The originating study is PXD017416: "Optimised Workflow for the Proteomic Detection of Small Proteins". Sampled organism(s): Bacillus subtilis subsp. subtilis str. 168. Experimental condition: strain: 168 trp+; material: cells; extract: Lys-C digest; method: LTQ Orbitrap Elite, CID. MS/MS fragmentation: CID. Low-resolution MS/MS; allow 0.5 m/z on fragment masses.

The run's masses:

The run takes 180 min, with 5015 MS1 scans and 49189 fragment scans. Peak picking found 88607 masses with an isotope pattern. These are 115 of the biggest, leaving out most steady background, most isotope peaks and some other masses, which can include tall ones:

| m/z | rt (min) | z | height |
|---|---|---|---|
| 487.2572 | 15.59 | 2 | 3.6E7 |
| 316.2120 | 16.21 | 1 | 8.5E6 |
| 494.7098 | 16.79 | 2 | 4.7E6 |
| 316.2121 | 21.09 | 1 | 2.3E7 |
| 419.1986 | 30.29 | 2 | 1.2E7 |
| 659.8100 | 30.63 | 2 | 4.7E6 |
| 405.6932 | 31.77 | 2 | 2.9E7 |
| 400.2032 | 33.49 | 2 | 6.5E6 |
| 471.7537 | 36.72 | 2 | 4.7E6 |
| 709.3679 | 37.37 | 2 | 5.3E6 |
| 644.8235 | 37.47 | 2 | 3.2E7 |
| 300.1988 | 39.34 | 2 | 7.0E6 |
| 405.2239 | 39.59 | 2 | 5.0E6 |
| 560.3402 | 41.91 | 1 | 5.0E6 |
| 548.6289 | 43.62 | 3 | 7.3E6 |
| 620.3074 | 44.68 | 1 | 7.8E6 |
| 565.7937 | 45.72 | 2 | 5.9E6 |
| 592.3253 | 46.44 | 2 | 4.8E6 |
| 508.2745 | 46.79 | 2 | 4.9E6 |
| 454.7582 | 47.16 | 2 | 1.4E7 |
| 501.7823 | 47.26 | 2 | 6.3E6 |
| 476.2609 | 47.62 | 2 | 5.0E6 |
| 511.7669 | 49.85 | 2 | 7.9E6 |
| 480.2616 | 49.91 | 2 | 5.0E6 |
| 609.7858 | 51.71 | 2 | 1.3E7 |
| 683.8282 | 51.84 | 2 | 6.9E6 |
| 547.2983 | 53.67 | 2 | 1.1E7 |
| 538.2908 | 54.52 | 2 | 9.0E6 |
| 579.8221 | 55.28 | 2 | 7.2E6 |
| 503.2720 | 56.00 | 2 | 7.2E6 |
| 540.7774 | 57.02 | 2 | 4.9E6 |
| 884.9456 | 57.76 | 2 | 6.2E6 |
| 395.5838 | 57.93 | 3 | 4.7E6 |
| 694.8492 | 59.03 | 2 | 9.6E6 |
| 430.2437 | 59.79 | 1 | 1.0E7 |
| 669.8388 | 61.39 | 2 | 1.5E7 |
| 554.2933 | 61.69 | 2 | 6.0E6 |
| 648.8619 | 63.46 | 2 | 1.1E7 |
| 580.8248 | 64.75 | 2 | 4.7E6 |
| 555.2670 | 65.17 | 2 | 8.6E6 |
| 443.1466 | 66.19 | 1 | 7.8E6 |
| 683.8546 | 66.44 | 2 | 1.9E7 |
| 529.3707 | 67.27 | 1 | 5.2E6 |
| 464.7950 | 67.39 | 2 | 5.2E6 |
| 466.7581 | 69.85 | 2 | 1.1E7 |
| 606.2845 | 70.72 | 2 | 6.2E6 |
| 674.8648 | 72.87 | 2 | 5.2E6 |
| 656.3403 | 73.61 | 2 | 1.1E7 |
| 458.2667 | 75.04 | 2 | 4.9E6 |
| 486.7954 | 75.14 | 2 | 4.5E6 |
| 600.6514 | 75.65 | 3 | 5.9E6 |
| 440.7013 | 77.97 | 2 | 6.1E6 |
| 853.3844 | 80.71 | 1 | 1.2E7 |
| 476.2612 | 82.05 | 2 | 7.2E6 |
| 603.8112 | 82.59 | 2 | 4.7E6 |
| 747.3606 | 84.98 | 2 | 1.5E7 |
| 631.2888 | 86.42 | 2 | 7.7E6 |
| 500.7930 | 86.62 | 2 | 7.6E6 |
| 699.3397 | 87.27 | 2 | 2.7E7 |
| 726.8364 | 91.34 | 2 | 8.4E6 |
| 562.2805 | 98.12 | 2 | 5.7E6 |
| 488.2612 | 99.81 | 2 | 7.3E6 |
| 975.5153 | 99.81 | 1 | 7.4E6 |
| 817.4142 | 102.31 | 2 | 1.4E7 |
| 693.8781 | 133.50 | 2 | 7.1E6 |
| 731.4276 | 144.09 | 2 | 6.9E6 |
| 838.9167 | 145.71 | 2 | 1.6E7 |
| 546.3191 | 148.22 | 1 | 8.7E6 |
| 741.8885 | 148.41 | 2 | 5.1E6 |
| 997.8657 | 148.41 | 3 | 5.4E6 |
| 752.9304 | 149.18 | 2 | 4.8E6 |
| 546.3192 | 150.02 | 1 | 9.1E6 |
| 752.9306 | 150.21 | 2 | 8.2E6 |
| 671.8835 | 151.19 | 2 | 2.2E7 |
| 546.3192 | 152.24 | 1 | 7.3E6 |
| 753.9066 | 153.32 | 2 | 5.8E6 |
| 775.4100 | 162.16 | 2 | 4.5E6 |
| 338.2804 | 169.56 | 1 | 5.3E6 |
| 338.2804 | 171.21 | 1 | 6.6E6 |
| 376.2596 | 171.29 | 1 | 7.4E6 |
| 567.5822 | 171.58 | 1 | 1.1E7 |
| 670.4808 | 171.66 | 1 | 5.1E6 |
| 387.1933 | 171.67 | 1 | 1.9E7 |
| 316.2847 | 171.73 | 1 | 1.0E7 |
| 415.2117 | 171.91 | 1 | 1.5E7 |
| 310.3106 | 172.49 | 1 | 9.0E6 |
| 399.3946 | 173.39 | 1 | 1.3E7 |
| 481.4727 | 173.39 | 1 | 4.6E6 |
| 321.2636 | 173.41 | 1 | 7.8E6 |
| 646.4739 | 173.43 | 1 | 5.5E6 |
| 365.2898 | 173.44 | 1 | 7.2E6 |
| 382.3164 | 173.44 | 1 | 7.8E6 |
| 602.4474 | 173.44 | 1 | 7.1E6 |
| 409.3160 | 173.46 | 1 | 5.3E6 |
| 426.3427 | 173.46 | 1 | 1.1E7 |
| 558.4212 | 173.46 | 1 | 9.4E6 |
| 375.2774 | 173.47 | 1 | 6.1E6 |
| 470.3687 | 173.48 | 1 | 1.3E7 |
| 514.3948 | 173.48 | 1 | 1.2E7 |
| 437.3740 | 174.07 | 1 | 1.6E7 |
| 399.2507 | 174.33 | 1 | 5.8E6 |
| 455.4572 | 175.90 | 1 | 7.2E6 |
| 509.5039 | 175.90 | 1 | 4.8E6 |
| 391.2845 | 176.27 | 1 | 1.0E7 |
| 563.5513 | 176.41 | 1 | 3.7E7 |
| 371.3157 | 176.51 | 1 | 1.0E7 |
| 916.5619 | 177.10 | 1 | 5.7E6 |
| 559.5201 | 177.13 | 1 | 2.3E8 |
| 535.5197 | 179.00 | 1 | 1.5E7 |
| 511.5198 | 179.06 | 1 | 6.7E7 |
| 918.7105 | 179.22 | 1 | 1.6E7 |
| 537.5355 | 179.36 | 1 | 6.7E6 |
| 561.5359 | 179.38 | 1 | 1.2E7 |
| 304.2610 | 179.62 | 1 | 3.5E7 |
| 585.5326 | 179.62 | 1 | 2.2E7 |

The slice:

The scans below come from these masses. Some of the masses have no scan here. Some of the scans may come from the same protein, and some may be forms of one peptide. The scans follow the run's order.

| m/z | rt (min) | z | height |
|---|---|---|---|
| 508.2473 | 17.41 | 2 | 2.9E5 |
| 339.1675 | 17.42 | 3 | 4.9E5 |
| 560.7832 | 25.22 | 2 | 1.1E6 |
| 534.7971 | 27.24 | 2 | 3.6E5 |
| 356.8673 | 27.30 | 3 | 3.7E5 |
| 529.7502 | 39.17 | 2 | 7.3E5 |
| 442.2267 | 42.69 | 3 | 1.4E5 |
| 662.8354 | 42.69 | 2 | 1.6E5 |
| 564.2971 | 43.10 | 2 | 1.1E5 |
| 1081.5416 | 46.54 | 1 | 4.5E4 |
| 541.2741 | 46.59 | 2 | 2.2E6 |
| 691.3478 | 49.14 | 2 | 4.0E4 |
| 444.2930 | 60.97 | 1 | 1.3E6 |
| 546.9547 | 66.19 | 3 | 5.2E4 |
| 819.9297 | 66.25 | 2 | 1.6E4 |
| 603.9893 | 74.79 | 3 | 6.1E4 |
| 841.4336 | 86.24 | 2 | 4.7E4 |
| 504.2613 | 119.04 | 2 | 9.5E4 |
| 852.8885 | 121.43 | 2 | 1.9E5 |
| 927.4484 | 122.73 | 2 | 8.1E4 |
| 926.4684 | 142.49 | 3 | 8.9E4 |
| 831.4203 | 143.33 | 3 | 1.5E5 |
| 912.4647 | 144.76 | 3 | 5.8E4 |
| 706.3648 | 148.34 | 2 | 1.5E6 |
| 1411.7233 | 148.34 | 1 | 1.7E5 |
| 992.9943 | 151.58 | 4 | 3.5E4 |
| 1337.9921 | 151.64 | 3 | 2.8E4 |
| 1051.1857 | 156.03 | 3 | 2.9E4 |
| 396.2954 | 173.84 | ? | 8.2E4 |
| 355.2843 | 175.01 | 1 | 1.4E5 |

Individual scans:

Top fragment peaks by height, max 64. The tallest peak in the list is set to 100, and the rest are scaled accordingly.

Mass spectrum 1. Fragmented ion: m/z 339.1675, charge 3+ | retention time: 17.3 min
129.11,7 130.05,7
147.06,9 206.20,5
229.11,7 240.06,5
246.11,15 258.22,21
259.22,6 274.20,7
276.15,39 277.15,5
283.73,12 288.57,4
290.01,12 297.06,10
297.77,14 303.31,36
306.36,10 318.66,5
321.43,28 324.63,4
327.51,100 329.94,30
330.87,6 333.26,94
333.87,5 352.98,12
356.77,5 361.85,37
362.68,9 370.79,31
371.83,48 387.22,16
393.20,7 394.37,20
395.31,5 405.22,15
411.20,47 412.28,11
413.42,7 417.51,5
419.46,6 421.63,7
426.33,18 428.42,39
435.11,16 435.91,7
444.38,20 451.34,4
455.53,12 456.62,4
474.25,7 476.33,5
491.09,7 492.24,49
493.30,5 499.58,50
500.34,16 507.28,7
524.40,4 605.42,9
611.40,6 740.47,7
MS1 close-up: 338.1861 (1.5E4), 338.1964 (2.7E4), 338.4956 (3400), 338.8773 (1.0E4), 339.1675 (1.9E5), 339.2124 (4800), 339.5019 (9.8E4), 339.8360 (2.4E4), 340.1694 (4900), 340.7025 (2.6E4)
Plausible peptides:
1. C[Carbamidomethyl]IHLSEEK | high
Protein: Phosphoenolpyruvate carboxykinase (ATP) (pckA, P54418)
Fragment annotation: [(147.06, "y1+"), (276.15, "y2+"), (405.22, "y3+"), (492.24, "y4+"), (605.42, "y5+"), (303.31, "y5++"), (371.83, "y6++"), (428.42, "y7++"), (274.20, "b2+"), (411.20, "b3+"), (524.40, "b4+"), (611.40, "b5+"), (306.36, "b5++"), (740.47, "b6+"), (370.79, "b6++"), (435.11, "b7++"), (258.22, "y2-H2O+"), (387.22, "y3-H2O+"), (393.20, "b3-H2O+"), (361.85, "b6-H2O++"), (426.33, "b7-H2O++"), (246.11, "a2+"), (333.26, "precursor-H2O+++"), (412.28, "b3+ isotope"), (493.30, "y4+ isotope")]

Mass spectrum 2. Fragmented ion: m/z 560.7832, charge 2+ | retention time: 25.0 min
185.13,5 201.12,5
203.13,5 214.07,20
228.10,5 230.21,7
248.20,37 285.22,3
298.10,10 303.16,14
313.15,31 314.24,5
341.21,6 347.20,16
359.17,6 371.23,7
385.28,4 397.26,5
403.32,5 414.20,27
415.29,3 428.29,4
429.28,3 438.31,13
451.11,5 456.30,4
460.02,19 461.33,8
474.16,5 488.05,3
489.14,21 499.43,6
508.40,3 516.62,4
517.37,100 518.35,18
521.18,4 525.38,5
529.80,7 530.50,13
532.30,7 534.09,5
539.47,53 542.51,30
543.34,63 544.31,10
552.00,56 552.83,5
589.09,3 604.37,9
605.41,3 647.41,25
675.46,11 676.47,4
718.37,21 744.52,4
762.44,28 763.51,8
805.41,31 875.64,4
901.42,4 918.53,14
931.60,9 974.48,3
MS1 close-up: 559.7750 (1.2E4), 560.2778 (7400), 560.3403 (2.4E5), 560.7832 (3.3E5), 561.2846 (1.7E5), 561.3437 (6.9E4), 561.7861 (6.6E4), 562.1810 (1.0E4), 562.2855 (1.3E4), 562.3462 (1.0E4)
Plausible peptides: unidentified

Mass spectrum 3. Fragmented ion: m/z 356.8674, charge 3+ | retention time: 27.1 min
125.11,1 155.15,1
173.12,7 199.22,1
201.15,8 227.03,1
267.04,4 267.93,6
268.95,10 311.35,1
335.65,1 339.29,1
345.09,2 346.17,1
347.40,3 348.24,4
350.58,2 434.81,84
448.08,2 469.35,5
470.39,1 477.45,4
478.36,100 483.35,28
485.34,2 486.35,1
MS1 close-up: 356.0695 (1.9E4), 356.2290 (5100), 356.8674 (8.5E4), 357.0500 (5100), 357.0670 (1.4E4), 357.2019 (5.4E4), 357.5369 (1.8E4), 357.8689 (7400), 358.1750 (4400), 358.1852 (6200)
Plausible peptides:
1. LSYTRAMVK | fairly high
Protein: Phosphoenolpyruvate carboxykinase (ATP) (pckA, P54418)
Fragment annotation: [(434.81, "y7++"), (478.36, "y8++"), (201.15, "b2+"), (469.35, "y8-H2O++"), (173.12, "a2+")]

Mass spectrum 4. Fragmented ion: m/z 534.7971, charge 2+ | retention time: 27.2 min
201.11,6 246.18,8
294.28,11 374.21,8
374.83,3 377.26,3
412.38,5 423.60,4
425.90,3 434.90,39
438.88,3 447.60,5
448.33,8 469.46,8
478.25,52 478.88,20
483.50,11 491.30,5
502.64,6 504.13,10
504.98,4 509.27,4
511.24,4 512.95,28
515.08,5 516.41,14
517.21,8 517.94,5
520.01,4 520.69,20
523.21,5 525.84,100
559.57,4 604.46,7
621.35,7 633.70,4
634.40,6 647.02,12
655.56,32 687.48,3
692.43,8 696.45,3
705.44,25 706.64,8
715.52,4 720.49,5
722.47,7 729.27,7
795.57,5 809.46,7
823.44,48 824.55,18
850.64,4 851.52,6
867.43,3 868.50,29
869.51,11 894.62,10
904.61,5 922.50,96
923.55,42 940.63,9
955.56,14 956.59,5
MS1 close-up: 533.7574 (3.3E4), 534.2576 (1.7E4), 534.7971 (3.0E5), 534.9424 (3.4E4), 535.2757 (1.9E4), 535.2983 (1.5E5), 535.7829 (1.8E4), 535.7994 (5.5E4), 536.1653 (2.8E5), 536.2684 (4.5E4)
The same neutral mass as scan 3, in a different charge state and at about the same time. The peaks in common include scan 3's b2+, y7++ and y8++.
Plausible peptides:
1. LSYTRAMVK | high
Protein: Phosphoenolpyruvate carboxykinase (ATP) (pckA, P54418)
Fragment annotation: [(246.18, "y2+"), (377.26, "y3+"), (448.33, "y4+"), (705.44, "y6+"), (868.50, "y7+"), (434.90, "y7++"), (955.56, "y8+"), (478.25, "y8++"), (201.11, "b2+"), (621.35, "b5+"), (692.43, "b6+"), (823.44, "b7+"), (922.50, "b8+"), (687.48, "y6-H2O+"), (851.52, "y7-NH3+"), (525.84, "precursor-H2O++"), (824.55, "b7+ isotope"), (869.51, "y7+ isotope"), (923.55, "b8+ isotope"), (956.59, "y8+ isotope")]

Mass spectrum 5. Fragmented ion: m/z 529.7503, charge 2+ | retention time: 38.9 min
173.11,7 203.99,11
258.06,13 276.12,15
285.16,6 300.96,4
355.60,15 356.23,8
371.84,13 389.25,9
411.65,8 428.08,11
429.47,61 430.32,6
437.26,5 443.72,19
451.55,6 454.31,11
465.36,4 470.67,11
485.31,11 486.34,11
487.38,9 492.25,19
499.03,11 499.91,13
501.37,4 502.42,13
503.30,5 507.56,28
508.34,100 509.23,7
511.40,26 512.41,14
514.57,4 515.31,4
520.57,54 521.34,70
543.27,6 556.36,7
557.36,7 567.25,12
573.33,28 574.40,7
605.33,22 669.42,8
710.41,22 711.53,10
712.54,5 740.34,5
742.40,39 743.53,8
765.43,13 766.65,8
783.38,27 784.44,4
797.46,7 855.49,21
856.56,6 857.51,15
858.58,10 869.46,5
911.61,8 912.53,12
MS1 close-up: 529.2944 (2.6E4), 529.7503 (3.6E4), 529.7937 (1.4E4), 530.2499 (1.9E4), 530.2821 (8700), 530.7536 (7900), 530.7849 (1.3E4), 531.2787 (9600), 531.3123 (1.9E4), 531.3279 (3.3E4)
Relative to scan 1, this peptide measures about 43.01 Da heavier. Shared peaks include that scan's y2+, y4+, y5+ and y6++. Shifted by that mass: scan 1's b3+ to 454.31, b4+ to 567.25, b6+ to 783.38.
Plausible peptides:
1. [Carbamyl]-C[Carbamidomethyl]IHLSEEK | fairly high
Protein: Phosphoenolpyruvate carboxykinase (ATP) (pckA, P54418)
Fragment annotation: [(276.12, "y2+"), (492.25, "y4+"), (605.33, "y5+"), (742.40, "y6+"), (371.84, "y6++"), (855.49, "y7+"), (203.99, "b1+"), (454.31, "b3+"), (567.25, "b4+"), (783.38, "b6+"), (912.53, "b7+"), (765.43, "b6-H2O+"), (520.57, "precursor-H2O++"), (743.53, "y6+ isotope"), (784.44, "b6+ isotope"), (856.56, "y7+ isotope")]

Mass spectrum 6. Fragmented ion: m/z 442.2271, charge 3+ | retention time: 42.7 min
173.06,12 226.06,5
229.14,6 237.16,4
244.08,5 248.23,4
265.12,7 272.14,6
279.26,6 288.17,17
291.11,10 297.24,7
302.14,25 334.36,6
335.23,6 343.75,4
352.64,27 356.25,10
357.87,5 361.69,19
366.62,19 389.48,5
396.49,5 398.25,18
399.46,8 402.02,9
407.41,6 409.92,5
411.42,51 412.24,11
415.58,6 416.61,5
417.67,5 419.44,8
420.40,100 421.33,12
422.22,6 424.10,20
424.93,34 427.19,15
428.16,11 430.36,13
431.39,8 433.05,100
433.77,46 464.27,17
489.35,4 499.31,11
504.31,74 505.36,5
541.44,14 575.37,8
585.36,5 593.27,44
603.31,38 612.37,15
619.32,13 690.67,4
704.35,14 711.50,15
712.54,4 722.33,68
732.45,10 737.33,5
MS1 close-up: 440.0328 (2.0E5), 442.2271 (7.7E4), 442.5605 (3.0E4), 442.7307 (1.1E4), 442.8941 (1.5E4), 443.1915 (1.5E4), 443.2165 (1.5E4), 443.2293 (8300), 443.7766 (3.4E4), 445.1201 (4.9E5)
Plausible peptides:
1. DKFIVEEESTK | high
Protein: Phosphoenolpyruvate carboxykinase (ATP) (pckA, P54418)
Fragment annotation: [(248.23, "y2+"), (335.23, "y3+"), (464.27, "y4+"), (593.27, "y5+"), (297.24, "y5++"), (722.33, "y6+"), (361.69, "y6++"), (411.42, "y7++"), (541.44, "y9++"), (244.08, "b2+"), (504.31, "b4+"), (603.31, "b5+"), (302.14, "b5++"), (732.45, "b6+"), (366.62, "b6++"), (585.36, "b5-H2O+"), (505.36, "b4+ isotope")]

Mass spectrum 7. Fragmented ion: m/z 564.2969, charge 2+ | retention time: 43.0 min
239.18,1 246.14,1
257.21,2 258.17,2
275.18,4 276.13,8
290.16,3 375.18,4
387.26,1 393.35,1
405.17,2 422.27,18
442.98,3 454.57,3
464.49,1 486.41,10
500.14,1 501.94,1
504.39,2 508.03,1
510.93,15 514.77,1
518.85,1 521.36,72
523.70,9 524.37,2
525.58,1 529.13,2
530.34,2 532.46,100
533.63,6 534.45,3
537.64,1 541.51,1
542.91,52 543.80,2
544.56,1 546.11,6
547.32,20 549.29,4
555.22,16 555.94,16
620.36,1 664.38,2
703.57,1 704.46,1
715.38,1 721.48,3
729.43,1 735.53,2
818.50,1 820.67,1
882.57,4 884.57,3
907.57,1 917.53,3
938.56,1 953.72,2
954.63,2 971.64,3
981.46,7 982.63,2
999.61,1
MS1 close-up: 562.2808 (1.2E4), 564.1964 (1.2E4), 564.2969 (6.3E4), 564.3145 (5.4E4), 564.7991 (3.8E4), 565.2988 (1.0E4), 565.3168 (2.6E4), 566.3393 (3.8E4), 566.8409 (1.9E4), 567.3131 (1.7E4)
Plausible peptides:
1. [Carbamyl]-LSYTRAM[Oxidation]VK | low
Protein: Phosphoenolpyruvate carboxykinase (ATP) (pckA, P54418), if the peptide is right
Fragment annotation: [(721.48, "y6+"), (884.57, "y7+"), (442.98, "y7++"), (971.64, "y8+"), (486.41, "y8++"), (882.57, "b7+"), (981.46, "b8+"), (375.18, "y3-H2O+"), (555.22, "precursor-H2O++"), (982.63, "b8+ isotope")]

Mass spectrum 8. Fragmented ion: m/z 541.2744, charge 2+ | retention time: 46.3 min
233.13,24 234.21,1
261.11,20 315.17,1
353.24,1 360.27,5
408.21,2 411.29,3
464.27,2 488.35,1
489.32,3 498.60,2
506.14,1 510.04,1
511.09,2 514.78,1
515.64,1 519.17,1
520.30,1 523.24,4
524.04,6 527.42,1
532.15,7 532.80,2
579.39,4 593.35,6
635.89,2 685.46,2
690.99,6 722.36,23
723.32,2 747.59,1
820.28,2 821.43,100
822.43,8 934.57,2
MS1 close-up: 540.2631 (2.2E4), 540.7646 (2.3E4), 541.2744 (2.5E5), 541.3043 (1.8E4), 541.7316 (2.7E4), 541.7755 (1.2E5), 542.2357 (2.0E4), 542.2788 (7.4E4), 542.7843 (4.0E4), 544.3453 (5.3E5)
Relative to scan 6, this peptide measures about 243.13 Da lighter. The peaks in common include that scan's y5+, y6+ and y7++. Shifted by that mass: that scan's b4+ to 261.11 (b2+ here), b5+ to 360.27 (b3+ here), b6+ to 489.32 (b4+ here).
Plausible peptides:
1. FIVEEESTK | high
Protein: Phosphoenolpyruvate carboxykinase (ATP) (pckA, P54418)
Fragment annotation: [(593.35, "y5+"), (722.36, "y6+"), (821.43, "y7+"), (411.29, "y7++"), (261.11, "b2+"), (360.27, "b3+"), (489.32, "b4+"), (723.32, "y6+ isotope"), (822.43, "y7+ isotope")]

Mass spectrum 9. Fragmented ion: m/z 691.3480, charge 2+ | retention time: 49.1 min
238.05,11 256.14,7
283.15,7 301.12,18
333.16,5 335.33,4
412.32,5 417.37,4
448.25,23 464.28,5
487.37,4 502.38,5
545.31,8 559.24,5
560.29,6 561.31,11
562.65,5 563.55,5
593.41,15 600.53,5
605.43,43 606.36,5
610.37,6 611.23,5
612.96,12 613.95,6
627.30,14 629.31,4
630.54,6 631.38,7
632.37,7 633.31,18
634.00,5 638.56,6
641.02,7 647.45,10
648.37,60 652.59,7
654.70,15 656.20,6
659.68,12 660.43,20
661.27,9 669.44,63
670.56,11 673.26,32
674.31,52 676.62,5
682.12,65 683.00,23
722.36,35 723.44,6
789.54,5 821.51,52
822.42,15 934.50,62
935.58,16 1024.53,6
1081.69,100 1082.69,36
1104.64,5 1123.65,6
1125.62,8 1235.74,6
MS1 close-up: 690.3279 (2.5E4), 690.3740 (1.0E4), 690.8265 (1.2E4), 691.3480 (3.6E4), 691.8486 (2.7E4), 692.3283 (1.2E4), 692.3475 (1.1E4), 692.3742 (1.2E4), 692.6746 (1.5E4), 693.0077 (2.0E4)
Against scan 6, the neutral mass is about 57.02 Da heavier. Shared peaks include scan 6's y3+, y4+, y5+ and y6+. Moved by the same mass: that scan's b2+ to 301.12, b4+ to 561.31, b5+ to 660.43, b6+ to 789.54.
Plausible peptides:
1. [Carbamidomethyl]-DKFIVEEESTK | medium
Protein: Phosphoenolpyruvate carboxykinase (ATP) (pckA, P54418), if the peptide is right
Fragment annotation: [(335.33, "y3+"), (464.28, "y4+"), (593.41, "y5+"), (722.36, "y6+"), (821.51, "y7+"), (934.50, "y8+"), (1081.69, "y9+"), (605.43, "y10++"), (301.12, "b2+"), (448.25, "b3+"), (561.31, "b4+"), (660.43, "b5+"), (789.54, "b6+"), (1235.74, "b10+"), (283.15, "b2-H2O+"), (682.12, "precursor-H2O++"), (661.27, "b5+ isotope"), (723.44, "y6+ isotope"), (822.42, "y7+ isotope"), (935.58, "y8+ isotope"), (1082.69, "y9+ isotope")]

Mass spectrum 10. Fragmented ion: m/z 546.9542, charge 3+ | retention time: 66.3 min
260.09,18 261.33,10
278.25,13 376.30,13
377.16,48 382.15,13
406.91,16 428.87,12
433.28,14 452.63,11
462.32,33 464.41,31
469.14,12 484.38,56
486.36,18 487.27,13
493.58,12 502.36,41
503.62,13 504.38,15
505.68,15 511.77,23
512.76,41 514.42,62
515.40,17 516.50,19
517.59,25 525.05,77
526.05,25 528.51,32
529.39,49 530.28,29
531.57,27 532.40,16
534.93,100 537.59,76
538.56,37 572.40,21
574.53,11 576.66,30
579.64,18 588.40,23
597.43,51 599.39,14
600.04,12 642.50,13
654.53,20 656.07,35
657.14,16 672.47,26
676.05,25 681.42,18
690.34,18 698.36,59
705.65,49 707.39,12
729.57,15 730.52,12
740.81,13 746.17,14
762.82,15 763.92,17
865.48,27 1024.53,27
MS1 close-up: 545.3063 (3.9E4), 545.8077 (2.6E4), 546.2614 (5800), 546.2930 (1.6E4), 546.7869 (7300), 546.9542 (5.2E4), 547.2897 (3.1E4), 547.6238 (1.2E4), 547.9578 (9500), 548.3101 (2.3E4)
Plausible peptides:
1. RTILIGGTEYAGEMK | high
Protein: Phosphoenolpyruvate carboxykinase (ATP) (pckA, P54418)
Fragment annotation: [(278.25, "y2+"), (698.36, "y6+"), (493.58, "y9++"), (484.38, "b4+"), (597.43, "b5+"), (654.53, "b6+"), (406.91, "b8++"), (588.40, "b11++"), (462.32, "b9-H2O++"), (672.47, "b13-H2O++"), (464.41, "y4+ or y8++"), (681.42, "b13++ or y6-NH3+")]

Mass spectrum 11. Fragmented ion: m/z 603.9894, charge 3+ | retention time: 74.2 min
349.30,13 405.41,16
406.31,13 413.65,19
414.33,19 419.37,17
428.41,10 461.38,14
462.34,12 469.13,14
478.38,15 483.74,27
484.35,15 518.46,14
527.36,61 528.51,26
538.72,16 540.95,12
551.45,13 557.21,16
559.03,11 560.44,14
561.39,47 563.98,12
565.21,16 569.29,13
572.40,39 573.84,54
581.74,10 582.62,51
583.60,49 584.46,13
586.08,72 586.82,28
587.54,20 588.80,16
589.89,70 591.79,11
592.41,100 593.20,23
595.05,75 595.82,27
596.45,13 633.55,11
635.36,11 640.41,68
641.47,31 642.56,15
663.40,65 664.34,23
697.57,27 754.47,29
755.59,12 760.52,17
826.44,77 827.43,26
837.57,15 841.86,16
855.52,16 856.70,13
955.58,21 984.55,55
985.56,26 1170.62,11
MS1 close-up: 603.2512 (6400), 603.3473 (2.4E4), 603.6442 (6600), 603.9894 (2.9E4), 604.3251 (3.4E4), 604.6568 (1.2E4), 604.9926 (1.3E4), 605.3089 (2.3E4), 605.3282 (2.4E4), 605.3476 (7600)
Plausible peptides:
1. [Carbamyl]-RTILIGGTEYAGEMKK | low
Protein: Phosphoenolpyruvate carboxykinase (ATP) (pckA, P54418), if the peptide is right
Fragment annotation: [(406.31, "y3+"), (592.41, "y5+"), (663.40, "y6+"), (826.44, "y7+"), (955.58, "y8+"), (478.38, "y8++"), (557.21, "y10++"), (1170.62, "y11+"), (586.08, "y11++"), (414.33, "b3+"), (527.36, "b4+"), (640.41, "b5+"), (697.57, "b6+"), (349.30, "b6++"), (754.47, "b7+"), (855.52, "b8+"), (428.41, "b8++"), (984.55, "b9+"), (419.37, "b8-H2O++"), (528.51, "b4+ isotope"), (641.47, "b5+ isotope"), (664.34, "y6+ isotope"), (827.43, "y7+ isotope"), (985.56, "b9+ isotope")]

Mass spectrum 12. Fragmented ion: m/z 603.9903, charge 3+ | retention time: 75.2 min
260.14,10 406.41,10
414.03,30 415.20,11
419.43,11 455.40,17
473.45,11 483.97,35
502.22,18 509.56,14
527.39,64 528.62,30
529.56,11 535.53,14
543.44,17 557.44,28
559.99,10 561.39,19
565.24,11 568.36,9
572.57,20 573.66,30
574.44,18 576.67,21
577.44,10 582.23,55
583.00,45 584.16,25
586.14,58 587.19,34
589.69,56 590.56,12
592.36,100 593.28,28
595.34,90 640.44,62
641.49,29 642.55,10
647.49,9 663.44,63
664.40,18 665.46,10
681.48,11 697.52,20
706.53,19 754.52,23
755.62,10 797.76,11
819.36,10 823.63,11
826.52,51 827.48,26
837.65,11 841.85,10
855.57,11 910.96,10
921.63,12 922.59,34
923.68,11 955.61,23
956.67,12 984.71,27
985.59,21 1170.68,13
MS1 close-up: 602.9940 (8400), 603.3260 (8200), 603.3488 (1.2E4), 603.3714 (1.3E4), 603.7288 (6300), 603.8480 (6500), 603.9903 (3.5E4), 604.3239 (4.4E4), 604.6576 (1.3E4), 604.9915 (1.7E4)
Plausible peptides:
1. [Carbamyl]-RTILIGGTEYAGEMKK | low
Protein: Phosphoenolpyruvate carboxykinase (ATP) (pckA, P54418), if the peptide is right
Fragment annotation: [(406.41, "y3+"), (592.36, "y5+"), (663.44, "y6+"), (826.52, "y7+"), (414.03, "y7++"), (955.61, "y8+"), (557.44, "y10++"), (1170.68, "y11+"), (586.14, "y11++"), (527.39, "b4+"), (640.44, "b5+"), (697.52, "b6+"), (754.52, "b7+"), (855.57, "b8+"), (984.71, "b9+"), (419.43, "b8-H2O++"), (483.97, "b9-H2O++"), (823.63, "b15-H2O++"), (593.28, "y5+ isotope"), (641.49, "b5+ isotope"), (664.40, "y6+ isotope"), (827.48, "y7+ isotope"), (956.67, "y8+ isotope"), (985.59, "b9+ isotope")]

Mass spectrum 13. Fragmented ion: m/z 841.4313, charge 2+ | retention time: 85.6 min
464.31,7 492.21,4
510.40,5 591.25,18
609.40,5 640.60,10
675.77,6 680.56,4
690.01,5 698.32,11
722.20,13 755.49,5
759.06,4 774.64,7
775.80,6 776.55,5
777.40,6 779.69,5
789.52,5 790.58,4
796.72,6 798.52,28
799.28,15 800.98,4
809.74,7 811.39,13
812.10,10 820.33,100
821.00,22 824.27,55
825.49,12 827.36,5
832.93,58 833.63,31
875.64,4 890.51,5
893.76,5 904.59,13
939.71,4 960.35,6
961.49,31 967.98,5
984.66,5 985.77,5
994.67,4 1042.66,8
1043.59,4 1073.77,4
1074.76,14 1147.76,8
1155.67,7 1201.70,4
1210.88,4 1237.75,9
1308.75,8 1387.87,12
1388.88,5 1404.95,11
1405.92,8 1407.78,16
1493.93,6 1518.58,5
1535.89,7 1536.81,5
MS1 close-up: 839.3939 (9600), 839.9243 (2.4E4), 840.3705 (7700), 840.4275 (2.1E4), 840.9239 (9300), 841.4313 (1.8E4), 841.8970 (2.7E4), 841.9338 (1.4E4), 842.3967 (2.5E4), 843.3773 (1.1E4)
Plausible peptides:
1. [Carbamyl]-RTILIGGTEYAGEMK | medium
Protein: Phosphoenolpyruvate carboxykinase (ATP) (pckA, P54418), if the peptide is right
Fragment annotation: [(464.31, "y4+"), (698.32, "y6+"), (985.77, "y9+"), (1042.66, "y10+"), (1155.67, "y11+"), (640.60, "b5+"), (984.66, "b9+"), (1147.76, "b10+"), (1404.95, "b13+"), (1535.89, "b14+"), (510.40, "b4-NH3+"), (1201.70, "b11-NH3+"), (1387.87, "b13-NH3+"), (1043.59, "y10+ isotope"), (1388.88, "b13-NH3+ isotope"), (1405.92, "b13+ isotope"), (1536.81, "b14+ isotope")]

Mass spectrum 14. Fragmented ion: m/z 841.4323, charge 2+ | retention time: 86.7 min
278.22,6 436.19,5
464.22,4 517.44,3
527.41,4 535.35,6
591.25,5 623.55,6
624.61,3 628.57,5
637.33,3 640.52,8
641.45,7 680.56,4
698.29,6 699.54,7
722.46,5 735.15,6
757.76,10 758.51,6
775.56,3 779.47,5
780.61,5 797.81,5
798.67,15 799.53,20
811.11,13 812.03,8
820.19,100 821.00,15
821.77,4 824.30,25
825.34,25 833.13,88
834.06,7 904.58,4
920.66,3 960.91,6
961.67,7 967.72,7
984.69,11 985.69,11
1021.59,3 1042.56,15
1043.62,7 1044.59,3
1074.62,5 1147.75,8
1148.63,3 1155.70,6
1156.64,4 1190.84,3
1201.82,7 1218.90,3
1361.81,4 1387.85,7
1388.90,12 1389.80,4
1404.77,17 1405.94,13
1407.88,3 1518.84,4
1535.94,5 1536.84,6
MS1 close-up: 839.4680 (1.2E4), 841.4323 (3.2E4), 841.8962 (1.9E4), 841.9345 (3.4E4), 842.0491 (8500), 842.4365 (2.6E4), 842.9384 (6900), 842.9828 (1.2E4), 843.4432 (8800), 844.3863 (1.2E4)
Relative to scan 10, the neutral mass is about 43.01 Da heavier. Recurring here: that scan's y2+ and y6+. Moved by the same mass: scan 10's b4+ to 527.41, b5+ to 640.52.
Plausible peptides:
1. [Carbamyl]-RTILIGGTEYAGEMK | medium
Protein: Phosphoenolpyruvate carboxykinase (ATP) (pckA, P54418), if the peptide is right
Fragment annotation: [(278.22, "y2+"), (464.22, "y4+"), (535.35, "y5+"), (698.29, "y6+"), (1042.56, "y10+"), (1155.70, "y11+"), (527.41, "b4+"), (640.52, "b5+"), (984.69, "b9+"), (1147.75, "b10+"), (1404.77, "b13+"), (1535.94, "b14+"), (517.44, "y5-H2O+"), (623.55, "b5-NH3+"), (680.56, "b6-NH3+"), (967.72, "b9-NH3+"), (1201.82, "b11-NH3+"), (1387.85, "b13-NH3+"), (1518.84, "b14-NH3+"), (1190.84, "a11+"), (624.61, "b5-NH3+ isotope"), (1043.62, "y10+ isotope"), (1148.63, "b10+ isotope"), (1156.64, "y11+ isotope"), (1405.94, "b13+ isotope")]

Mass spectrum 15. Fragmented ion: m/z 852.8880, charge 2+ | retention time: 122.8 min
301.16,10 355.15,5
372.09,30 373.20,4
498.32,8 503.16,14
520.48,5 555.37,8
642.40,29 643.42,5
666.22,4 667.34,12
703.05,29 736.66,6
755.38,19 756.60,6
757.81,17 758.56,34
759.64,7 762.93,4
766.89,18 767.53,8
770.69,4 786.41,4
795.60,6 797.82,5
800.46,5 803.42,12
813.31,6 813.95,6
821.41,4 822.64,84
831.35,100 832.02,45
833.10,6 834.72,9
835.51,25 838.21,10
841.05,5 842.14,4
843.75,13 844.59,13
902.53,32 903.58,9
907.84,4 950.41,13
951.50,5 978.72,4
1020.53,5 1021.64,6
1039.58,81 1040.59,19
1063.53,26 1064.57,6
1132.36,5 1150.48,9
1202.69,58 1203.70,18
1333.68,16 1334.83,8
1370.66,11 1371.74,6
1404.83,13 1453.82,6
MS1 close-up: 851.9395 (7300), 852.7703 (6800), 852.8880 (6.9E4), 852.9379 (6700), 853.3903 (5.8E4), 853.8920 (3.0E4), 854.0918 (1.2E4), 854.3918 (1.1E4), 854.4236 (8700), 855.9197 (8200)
Plausible peptides:
1. [Carbamyl]-EQAMYHFLSGYTSK | fairly high
Protein: Phosphoenolpyruvate carboxykinase (ATP) (pckA, P54418)
Fragment annotation: [(498.32, "y4+"), (555.37, "y5+"), (642.40, "y6+"), (755.38, "y7+"), (902.53, "y8+"), (1039.58, "y9+"), (520.48, "y9++"), (1202.69, "y10+"), (1333.68, "y11+"), (667.34, "y11++"), (1404.83, "y12+"), (703.05, "y12++"), (766.89, "y13++"), (301.16, "b2+"), (372.09, "b3+"), (503.16, "b4+"), (666.22, "b5+"), (803.42, "b6+"), (950.41, "b7+"), (1063.53, "b8+"), (1150.48, "b9+"), (1370.66, "b11+"), (1021.64, "y9-H2O+"), (355.15, "b3-NH3+"), (786.41, "b6-NH3+"), (1453.82, "b12-H2O+"), (843.75, "precursor-H2O++"), (373.20, "b3+ isotope"), (643.42, "y6+ isotope"), (903.58, "y8+ isotope"), (951.50, "b7+ isotope"), (1040.59, "y9+ isotope"), (1064.57, "b8+ isotope"), (1203.70, "y10+ isotope"), (1334.83, "y11+ isotope"), (1371.74, "b11+ isotope")]

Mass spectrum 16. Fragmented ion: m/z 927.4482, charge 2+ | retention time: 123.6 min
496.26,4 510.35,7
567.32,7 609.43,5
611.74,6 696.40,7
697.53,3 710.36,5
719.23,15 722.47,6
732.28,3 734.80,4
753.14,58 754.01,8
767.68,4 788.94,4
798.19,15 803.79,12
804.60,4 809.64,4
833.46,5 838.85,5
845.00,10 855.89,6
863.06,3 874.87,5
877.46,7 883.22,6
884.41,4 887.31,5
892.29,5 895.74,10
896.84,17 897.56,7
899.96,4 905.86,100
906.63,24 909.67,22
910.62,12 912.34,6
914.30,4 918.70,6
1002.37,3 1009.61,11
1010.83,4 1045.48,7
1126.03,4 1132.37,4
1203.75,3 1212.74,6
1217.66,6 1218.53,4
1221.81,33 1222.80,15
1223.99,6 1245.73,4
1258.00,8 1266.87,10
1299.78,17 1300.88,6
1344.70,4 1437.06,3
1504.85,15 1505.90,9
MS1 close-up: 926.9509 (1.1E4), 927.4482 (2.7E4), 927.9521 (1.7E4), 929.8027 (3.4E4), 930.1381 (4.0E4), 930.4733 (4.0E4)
Plausible peptides:
1. [Carbamyl]-TDGTHSETFIIVSFEK | fairly high
Protein: Phosphoenolpyruvate carboxykinase (ATP) (pckA, P54418)
Fragment annotation: [(510.35, "y4+"), (609.43, "y5+"), (722.47, "y6+"), (1212.74, "y10+"), (1299.78, "y11+"), (719.23, "y12++"), (798.19, "y14++"), (1132.37, "b10+"), (1245.73, "b11+"), (1344.70, "b12+"), (753.14, "b7-H2O+"), (754.01, "b7-H2O+ isotope"), (1300.88, "y11+ isotope")]

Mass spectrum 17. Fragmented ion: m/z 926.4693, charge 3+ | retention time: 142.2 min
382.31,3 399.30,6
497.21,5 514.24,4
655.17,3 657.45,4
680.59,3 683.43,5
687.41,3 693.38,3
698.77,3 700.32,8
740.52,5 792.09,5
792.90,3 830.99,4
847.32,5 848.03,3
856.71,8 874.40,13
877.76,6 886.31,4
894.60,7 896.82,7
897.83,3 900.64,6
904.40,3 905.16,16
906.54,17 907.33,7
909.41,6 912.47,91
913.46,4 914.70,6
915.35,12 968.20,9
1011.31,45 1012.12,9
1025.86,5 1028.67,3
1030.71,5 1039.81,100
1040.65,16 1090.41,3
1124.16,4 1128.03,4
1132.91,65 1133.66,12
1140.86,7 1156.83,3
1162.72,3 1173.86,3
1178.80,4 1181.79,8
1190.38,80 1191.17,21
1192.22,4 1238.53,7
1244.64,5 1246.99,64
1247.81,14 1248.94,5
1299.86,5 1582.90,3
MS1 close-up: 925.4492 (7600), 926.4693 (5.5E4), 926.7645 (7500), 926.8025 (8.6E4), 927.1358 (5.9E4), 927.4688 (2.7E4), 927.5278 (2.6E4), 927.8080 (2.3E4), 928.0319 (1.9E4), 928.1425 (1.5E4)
Plausible peptides:
1. NK[Carbamyl]IDWGPVNQPISEEAFERLYTK | very low
2. [Carbamyl]-NKIDWGPVNQPISEEAFERLYTK | very low
Positional isomers that this scan does not fully resolve.
Protein: Phosphoenolpyruvate carboxykinase (ATP) (pckA, P54418), if the peptide is right
Fragment annotation for the leading candidate: [(680.59, "y5+"), (1582.90, "y13+"), (792.09, "y13++"), (912.47, "y15++"), (1011.31, "y17++"), (1039.81, "y18++"), (1132.91, "y19++"), (1190.38, "y20++"), (1246.99, "y21++"), (399.30, "b3+"), (514.24, "b4+"), (700.32, "b5+"), (497.21, "b4-NH3+")]

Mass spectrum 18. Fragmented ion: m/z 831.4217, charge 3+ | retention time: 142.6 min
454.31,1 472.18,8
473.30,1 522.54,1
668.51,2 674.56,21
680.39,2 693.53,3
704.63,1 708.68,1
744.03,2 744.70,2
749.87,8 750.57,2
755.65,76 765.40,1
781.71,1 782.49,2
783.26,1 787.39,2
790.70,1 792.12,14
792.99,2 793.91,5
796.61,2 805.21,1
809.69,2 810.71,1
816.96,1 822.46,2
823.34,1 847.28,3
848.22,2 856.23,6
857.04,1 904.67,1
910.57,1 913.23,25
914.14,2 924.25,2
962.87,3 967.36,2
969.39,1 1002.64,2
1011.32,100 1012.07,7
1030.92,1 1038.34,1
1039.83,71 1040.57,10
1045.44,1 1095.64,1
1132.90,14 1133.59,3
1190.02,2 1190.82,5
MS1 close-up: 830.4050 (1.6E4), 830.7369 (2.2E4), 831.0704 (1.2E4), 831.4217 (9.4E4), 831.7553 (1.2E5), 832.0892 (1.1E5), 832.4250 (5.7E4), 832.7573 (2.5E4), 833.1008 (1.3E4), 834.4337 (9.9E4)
Plausible peptides:
1. IDWGPVNQPISEEAFERLYTK | high
Protein: Phosphoenolpyruvate carboxykinase (ATP) (pckA, P54418)
Fragment annotation: [(809.69, "y6+"), (792.12, "y13++"), (856.23, "y14++"), (913.23, "y15++"), (962.87, "y16++"), (1011.32, "y17++"), (674.56, "y17+++"), (1039.83, "y18++"), (693.53, "y18+++"), (1132.90, "y19++"), (755.65, "y19+++"), (793.91, "y20+++"), (472.18, "b4+"), (668.51, "b6+"), (782.49, "b7+"), (847.28, "y14-H2O++"), (473.30, "b4+ isotope"), (810.71, "y6+ isotope")]

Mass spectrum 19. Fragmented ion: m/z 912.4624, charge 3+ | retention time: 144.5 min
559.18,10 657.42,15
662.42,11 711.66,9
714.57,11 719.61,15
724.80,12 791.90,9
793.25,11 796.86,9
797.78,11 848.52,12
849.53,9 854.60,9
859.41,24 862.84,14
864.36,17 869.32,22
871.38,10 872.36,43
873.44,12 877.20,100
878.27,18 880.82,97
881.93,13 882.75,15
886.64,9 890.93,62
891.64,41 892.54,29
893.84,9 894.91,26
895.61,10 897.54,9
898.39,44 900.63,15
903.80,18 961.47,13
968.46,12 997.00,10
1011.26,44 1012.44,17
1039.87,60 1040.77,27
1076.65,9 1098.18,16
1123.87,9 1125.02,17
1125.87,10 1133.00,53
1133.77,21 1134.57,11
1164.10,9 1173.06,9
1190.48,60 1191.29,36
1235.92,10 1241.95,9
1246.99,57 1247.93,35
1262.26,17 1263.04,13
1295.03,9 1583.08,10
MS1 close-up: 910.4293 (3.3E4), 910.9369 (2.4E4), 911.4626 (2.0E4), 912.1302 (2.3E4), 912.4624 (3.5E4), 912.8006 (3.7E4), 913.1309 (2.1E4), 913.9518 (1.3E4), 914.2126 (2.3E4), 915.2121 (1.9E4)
Against scan 18, the neutral mass is about 243.12 Da heavier. The peaks in common include that scan's y13++, y17++, y18++ and y19++.
Plausible peptides:
1. NKIDWGPVN[Deamidated]QPISEEAFERLYTK | low
2. NKIDWGPVNQ[Deamidated]PISEEAFERLYTK | very low
Positional isomers that this scan does not fully resolve.
Protein: Phosphoenolpyruvate carboxykinase (ATP) (pckA, P54418)
Fragment annotation for the leading candidate: [(791.90, "y13++"), (1011.26, "y17++"), (1039.87, "y18++"), (1133.00, "y19++"), (1190.48, "y20++"), (1246.99, "y21++"), (657.42, "b5+"), (1295.03, "b22++"), (662.42, "y5-H2O+")]

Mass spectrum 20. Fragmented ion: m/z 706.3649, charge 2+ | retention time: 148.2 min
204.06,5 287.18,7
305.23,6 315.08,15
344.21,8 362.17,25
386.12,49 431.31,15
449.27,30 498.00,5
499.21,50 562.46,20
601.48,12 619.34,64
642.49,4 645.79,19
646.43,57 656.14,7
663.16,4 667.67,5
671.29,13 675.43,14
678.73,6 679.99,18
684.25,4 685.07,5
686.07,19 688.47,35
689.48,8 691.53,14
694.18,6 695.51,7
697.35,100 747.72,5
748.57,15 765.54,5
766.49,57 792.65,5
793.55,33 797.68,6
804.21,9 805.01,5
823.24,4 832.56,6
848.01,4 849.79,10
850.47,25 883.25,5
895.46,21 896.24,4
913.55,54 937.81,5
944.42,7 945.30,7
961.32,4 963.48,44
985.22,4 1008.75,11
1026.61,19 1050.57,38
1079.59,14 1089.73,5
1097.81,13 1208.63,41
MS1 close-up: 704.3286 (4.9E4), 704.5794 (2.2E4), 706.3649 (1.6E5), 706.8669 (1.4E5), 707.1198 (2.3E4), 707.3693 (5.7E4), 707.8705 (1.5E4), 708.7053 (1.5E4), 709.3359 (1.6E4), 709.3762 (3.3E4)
Plausible peptides:
1. [Carbamyl]-GDVALFFGLSGTGK | fairly high
Protein: Phosphoenolpyruvate carboxykinase (ATP) (pckA, P54418)
Fragment annotation: [(204.06, "y2+"), (305.23, "y3+"), (362.17, "y4+"), (449.27, "y5+"), (562.46, "y6+"), (619.34, "y7+"), (766.49, "y8+"), (913.55, "y9+"), (1026.61, "y10+"), (1097.81, "y11+"), (315.08, "b3+"), (386.12, "b4+"), (499.21, "b5+"), (646.43, "b6+"), (793.55, "b7+"), (850.47, "b8+"), (963.48, "b9+"), (1050.57, "b10+"), (1208.63, "b12+"), (344.21, "y4-H2O+"), (431.31, "y5-H2O+"), (895.46, "y9-H2O+"), (832.56, "b8-H2O+"), (1079.59, "y11-H2O+ or a11+"), (697.35, "precursor-H2O++")]

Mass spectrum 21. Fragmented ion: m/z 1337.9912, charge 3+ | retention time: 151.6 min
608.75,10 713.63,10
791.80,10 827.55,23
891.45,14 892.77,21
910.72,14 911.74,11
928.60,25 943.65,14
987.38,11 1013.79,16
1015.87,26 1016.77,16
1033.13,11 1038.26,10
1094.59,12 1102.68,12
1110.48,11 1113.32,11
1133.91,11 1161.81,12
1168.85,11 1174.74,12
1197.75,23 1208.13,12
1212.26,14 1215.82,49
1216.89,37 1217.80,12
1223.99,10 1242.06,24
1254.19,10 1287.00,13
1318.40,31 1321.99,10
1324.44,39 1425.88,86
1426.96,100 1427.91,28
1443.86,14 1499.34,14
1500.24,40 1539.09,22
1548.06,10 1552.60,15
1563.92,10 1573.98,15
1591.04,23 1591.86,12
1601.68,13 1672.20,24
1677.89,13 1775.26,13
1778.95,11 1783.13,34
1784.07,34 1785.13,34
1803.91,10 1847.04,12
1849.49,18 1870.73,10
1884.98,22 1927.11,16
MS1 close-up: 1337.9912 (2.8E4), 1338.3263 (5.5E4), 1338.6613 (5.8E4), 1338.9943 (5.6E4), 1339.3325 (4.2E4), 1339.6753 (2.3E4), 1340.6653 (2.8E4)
Plausible peptides:
1. [Carbamyl]-LAGTERGVTSPETTFSTC[Carbamidomethyl]FGSPFLPLPAHVYAEMLGK | very low
Protein: Phosphoenolpyruvate carboxykinase (ATP) (pckA, P54418), if the peptide is right
Fragment annotation: [(910.72, "y8+"), (1215.82, "y11+"), (608.75, "y11++"), (1425.88, "y13+"), (1539.09, "y14+"), (1783.13, "y16+"), (1927.11, "y18+"), (1499.34, "y27++"), (827.55, "b8+"), (928.60, "b9+"), (1015.87, "b10+"), (1443.86, "b14+"), (1591.04, "b15+"), (1677.89, "b16+"), (1778.95, "b17+"), (1601.68, "b30++"), (1197.75, "y11-H2O+"), (1426.96, "b14-NH3+"), (1573.98, "b15-NH3+"), (713.63, "y13++ or b14-H2O++"), (1016.77, "b10+ isotope"), (1216.89, "y11+ isotope"), (1427.91, "b14-NH3+ isotope"), (1591.86, "b15+ isotope"), (1784.07, "y16+ isotope")]

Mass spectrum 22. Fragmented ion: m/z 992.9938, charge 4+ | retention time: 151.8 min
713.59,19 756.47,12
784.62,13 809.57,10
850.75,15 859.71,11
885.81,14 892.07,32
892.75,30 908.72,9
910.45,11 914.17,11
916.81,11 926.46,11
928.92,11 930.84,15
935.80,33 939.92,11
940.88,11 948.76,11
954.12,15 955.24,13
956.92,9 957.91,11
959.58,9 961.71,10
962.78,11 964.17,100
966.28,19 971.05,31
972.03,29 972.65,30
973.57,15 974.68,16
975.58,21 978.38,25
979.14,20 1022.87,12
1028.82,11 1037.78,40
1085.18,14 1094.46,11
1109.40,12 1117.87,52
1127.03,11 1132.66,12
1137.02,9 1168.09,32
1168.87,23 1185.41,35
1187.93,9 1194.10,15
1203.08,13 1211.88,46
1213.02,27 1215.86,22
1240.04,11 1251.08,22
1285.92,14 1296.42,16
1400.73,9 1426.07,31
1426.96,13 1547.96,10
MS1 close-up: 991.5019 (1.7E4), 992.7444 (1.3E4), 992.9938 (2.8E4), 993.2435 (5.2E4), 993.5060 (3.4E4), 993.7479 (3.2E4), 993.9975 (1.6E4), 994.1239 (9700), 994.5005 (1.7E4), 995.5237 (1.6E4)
Plausible peptides:
1. LAGTERGVTSPETTFSTC[Carbamidomethyl]FGSPFLPLPAHVYAEMLGK | fairly high
Protein: Phosphoenolpyruvate carboxykinase (ATP) (pckA, P54418)
Fragment annotation: [(910.45, "y8+"), (1215.86, "y11+"), (1426.07, "y13+"), (892.07, "y16++"), (935.80, "y17++"), (964.17, "y18++"), (1037.78, "y19++"), (1117.87, "y20++"), (1168.09, "y21++"), (1211.88, "y22++"), (784.62, "b8+"), (885.81, "b9+"), (972.65, "b10+"), (1400.73, "b14+"), (1547.96, "b15+"), (948.76, "b18++"), (1094.46, "b21++"), (973.57, "b10+ isotope"), (1426.96, "y13+ isotope")]

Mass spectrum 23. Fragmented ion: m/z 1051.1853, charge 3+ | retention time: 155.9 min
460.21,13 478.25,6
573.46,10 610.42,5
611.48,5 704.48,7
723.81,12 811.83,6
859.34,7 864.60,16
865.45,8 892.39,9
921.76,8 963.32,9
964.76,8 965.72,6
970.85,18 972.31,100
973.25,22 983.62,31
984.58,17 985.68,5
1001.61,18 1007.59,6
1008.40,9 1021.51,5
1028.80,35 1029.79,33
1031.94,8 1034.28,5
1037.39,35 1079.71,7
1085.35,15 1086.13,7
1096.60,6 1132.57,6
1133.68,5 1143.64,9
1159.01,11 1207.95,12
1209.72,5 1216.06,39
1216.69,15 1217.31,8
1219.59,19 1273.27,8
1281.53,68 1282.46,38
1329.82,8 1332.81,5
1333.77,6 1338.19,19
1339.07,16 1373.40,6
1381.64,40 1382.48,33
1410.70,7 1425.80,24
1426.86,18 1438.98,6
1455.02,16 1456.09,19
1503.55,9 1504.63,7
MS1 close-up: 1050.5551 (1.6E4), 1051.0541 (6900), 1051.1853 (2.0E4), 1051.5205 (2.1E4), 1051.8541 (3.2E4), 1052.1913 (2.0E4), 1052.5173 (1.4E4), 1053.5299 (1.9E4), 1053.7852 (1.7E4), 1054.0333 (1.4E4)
Plausible peptides:
1. [Carbamyl]-SIFSIMNFLLPERDILSMHC[Carbamidomethyl]SANVGEK | medium
Protein: Phosphoenolpyruvate carboxykinase (ATP) (pckA, P54418), if the peptide is right
Fragment annotation: [(864.60, "y8+"), (1001.61, "y9+"), (1132.57, "y10+"), (1219.59, "y11+"), (1332.81, "y12+"), (859.34, "y15++"), (972.31, "y17++"), (1028.80, "y18++"), (1085.35, "y19++"), (1159.01, "y20++"), (1216.06, "y21++"), (1281.53, "y22++"), (892.39, "y23+++"), (1381.64, "y24++"), (1455.02, "y25++"), (478.25, "b4+"), (983.62, "b8+"), (1096.60, "b9+"), (1209.72, "b10+"), (1438.98, "b25++"), (1503.55, "b26++"), (963.32, "y17-H2O++"), (460.21, "b4-H2O+"), (1079.71, "b9-NH3+"), (723.81, "y13++ or y19+++"), (865.45, "y8+ isotope"), (984.58, "b8+ isotope")]

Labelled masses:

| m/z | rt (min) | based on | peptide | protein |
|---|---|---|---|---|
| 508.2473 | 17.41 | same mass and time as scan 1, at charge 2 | C[Carbamidomethyl]IHLSEEK | pckA |
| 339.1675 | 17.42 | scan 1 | C[Carbamidomethyl]IHLSEEK | pckA |
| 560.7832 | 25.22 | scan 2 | not assigned | - |
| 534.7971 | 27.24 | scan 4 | LSYTRAMVK | pckA |
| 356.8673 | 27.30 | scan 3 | LSYTRAMVK | pckA |
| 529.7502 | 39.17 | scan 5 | [Carbamyl]-C[Carbamidomethyl]IHLSEEK | pckA |
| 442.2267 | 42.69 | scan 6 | DKFIVEEESTK | pckA |
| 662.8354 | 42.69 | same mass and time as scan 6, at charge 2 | DKFIVEEESTK | pckA |
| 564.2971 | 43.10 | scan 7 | [Carbamyl]-LSYTRAM[Oxidation]VK (only a guess) | pckA, if the peptide is right |
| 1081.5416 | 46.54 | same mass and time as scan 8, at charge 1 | FIVEEESTK | pckA |
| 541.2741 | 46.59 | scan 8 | FIVEEESTK | pckA |
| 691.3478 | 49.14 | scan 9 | [Carbamidomethyl]-DKFIVEEESTK (uncertain) | pckA, if the peptide is right |
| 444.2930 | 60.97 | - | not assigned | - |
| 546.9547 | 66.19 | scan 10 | RTILIGGTEYAGEMK | pckA |
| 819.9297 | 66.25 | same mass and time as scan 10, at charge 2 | RTILIGGTEYAGEMK | pckA |
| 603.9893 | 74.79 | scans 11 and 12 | [Carbamyl]-RTILIGGTEYAGEMKK (uncertain) | pckA, if the peptide is right |
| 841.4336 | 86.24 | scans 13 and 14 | [Carbamyl]-RTILIGGTEYAGEMK (uncertain) | pckA, if the peptide is right |
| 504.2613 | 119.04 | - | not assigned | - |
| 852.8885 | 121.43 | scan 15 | [Carbamyl]-EQAMYHFLSGYTSK | pckA |
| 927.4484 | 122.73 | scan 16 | [Carbamyl]-TDGTHSETFIIVSFEK | pckA |
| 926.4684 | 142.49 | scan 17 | NK[Carbamyl]IDWGPVNQPISEEAFERLYTK (only a guess) | pckA, if the peptide is right |
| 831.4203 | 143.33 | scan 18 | IDWGPVNQPISEEAFERLYTK | pckA |
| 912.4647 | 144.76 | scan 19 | NKIDWGPVN[Deamidated]QPISEEAFERLYTK (site uncertain) | pckA |
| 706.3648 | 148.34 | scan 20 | [Carbamyl]-GDVALFFGLSGTGK | pckA |
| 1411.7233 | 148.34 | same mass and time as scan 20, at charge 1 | [Carbamyl]-GDVALFFGLSGTGK | pckA |
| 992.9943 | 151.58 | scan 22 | LAGTERGVTSPETTFSTC[Carbamidomethyl]FGSPFLPLPAHVYAEMLGK | pckA |
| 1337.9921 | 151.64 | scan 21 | [Carbamyl]-LAGTERGVTSPETTFSTC[Carbamidomethyl]FGSPFLPLPAHVYAEMLGK (only a guess) | pckA, if the peptide is right |
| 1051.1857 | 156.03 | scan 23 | [Carbamyl]-SIFSIMNFLLPERDILSMHC[Carbamidomethyl]SANVGEK (uncertain) | pckA, if the peptide is right |
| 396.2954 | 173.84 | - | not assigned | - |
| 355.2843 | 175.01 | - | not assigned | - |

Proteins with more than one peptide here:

- Scans 1, 3, 4, 5, 6, 8, 10, 15, 16, 18, 19, 20 and 22: 11 peptides of Phosphoenolpyruvate carboxykinase (ATP) (pckA, P54418). These scans cover residues 60-93, 167-197, 226-239, 274-281, 362-412 and 441-449 of its 527 residues. Scans 7, 9, 11, 12, 13, 14, 17, 21 and 23 may belong here too.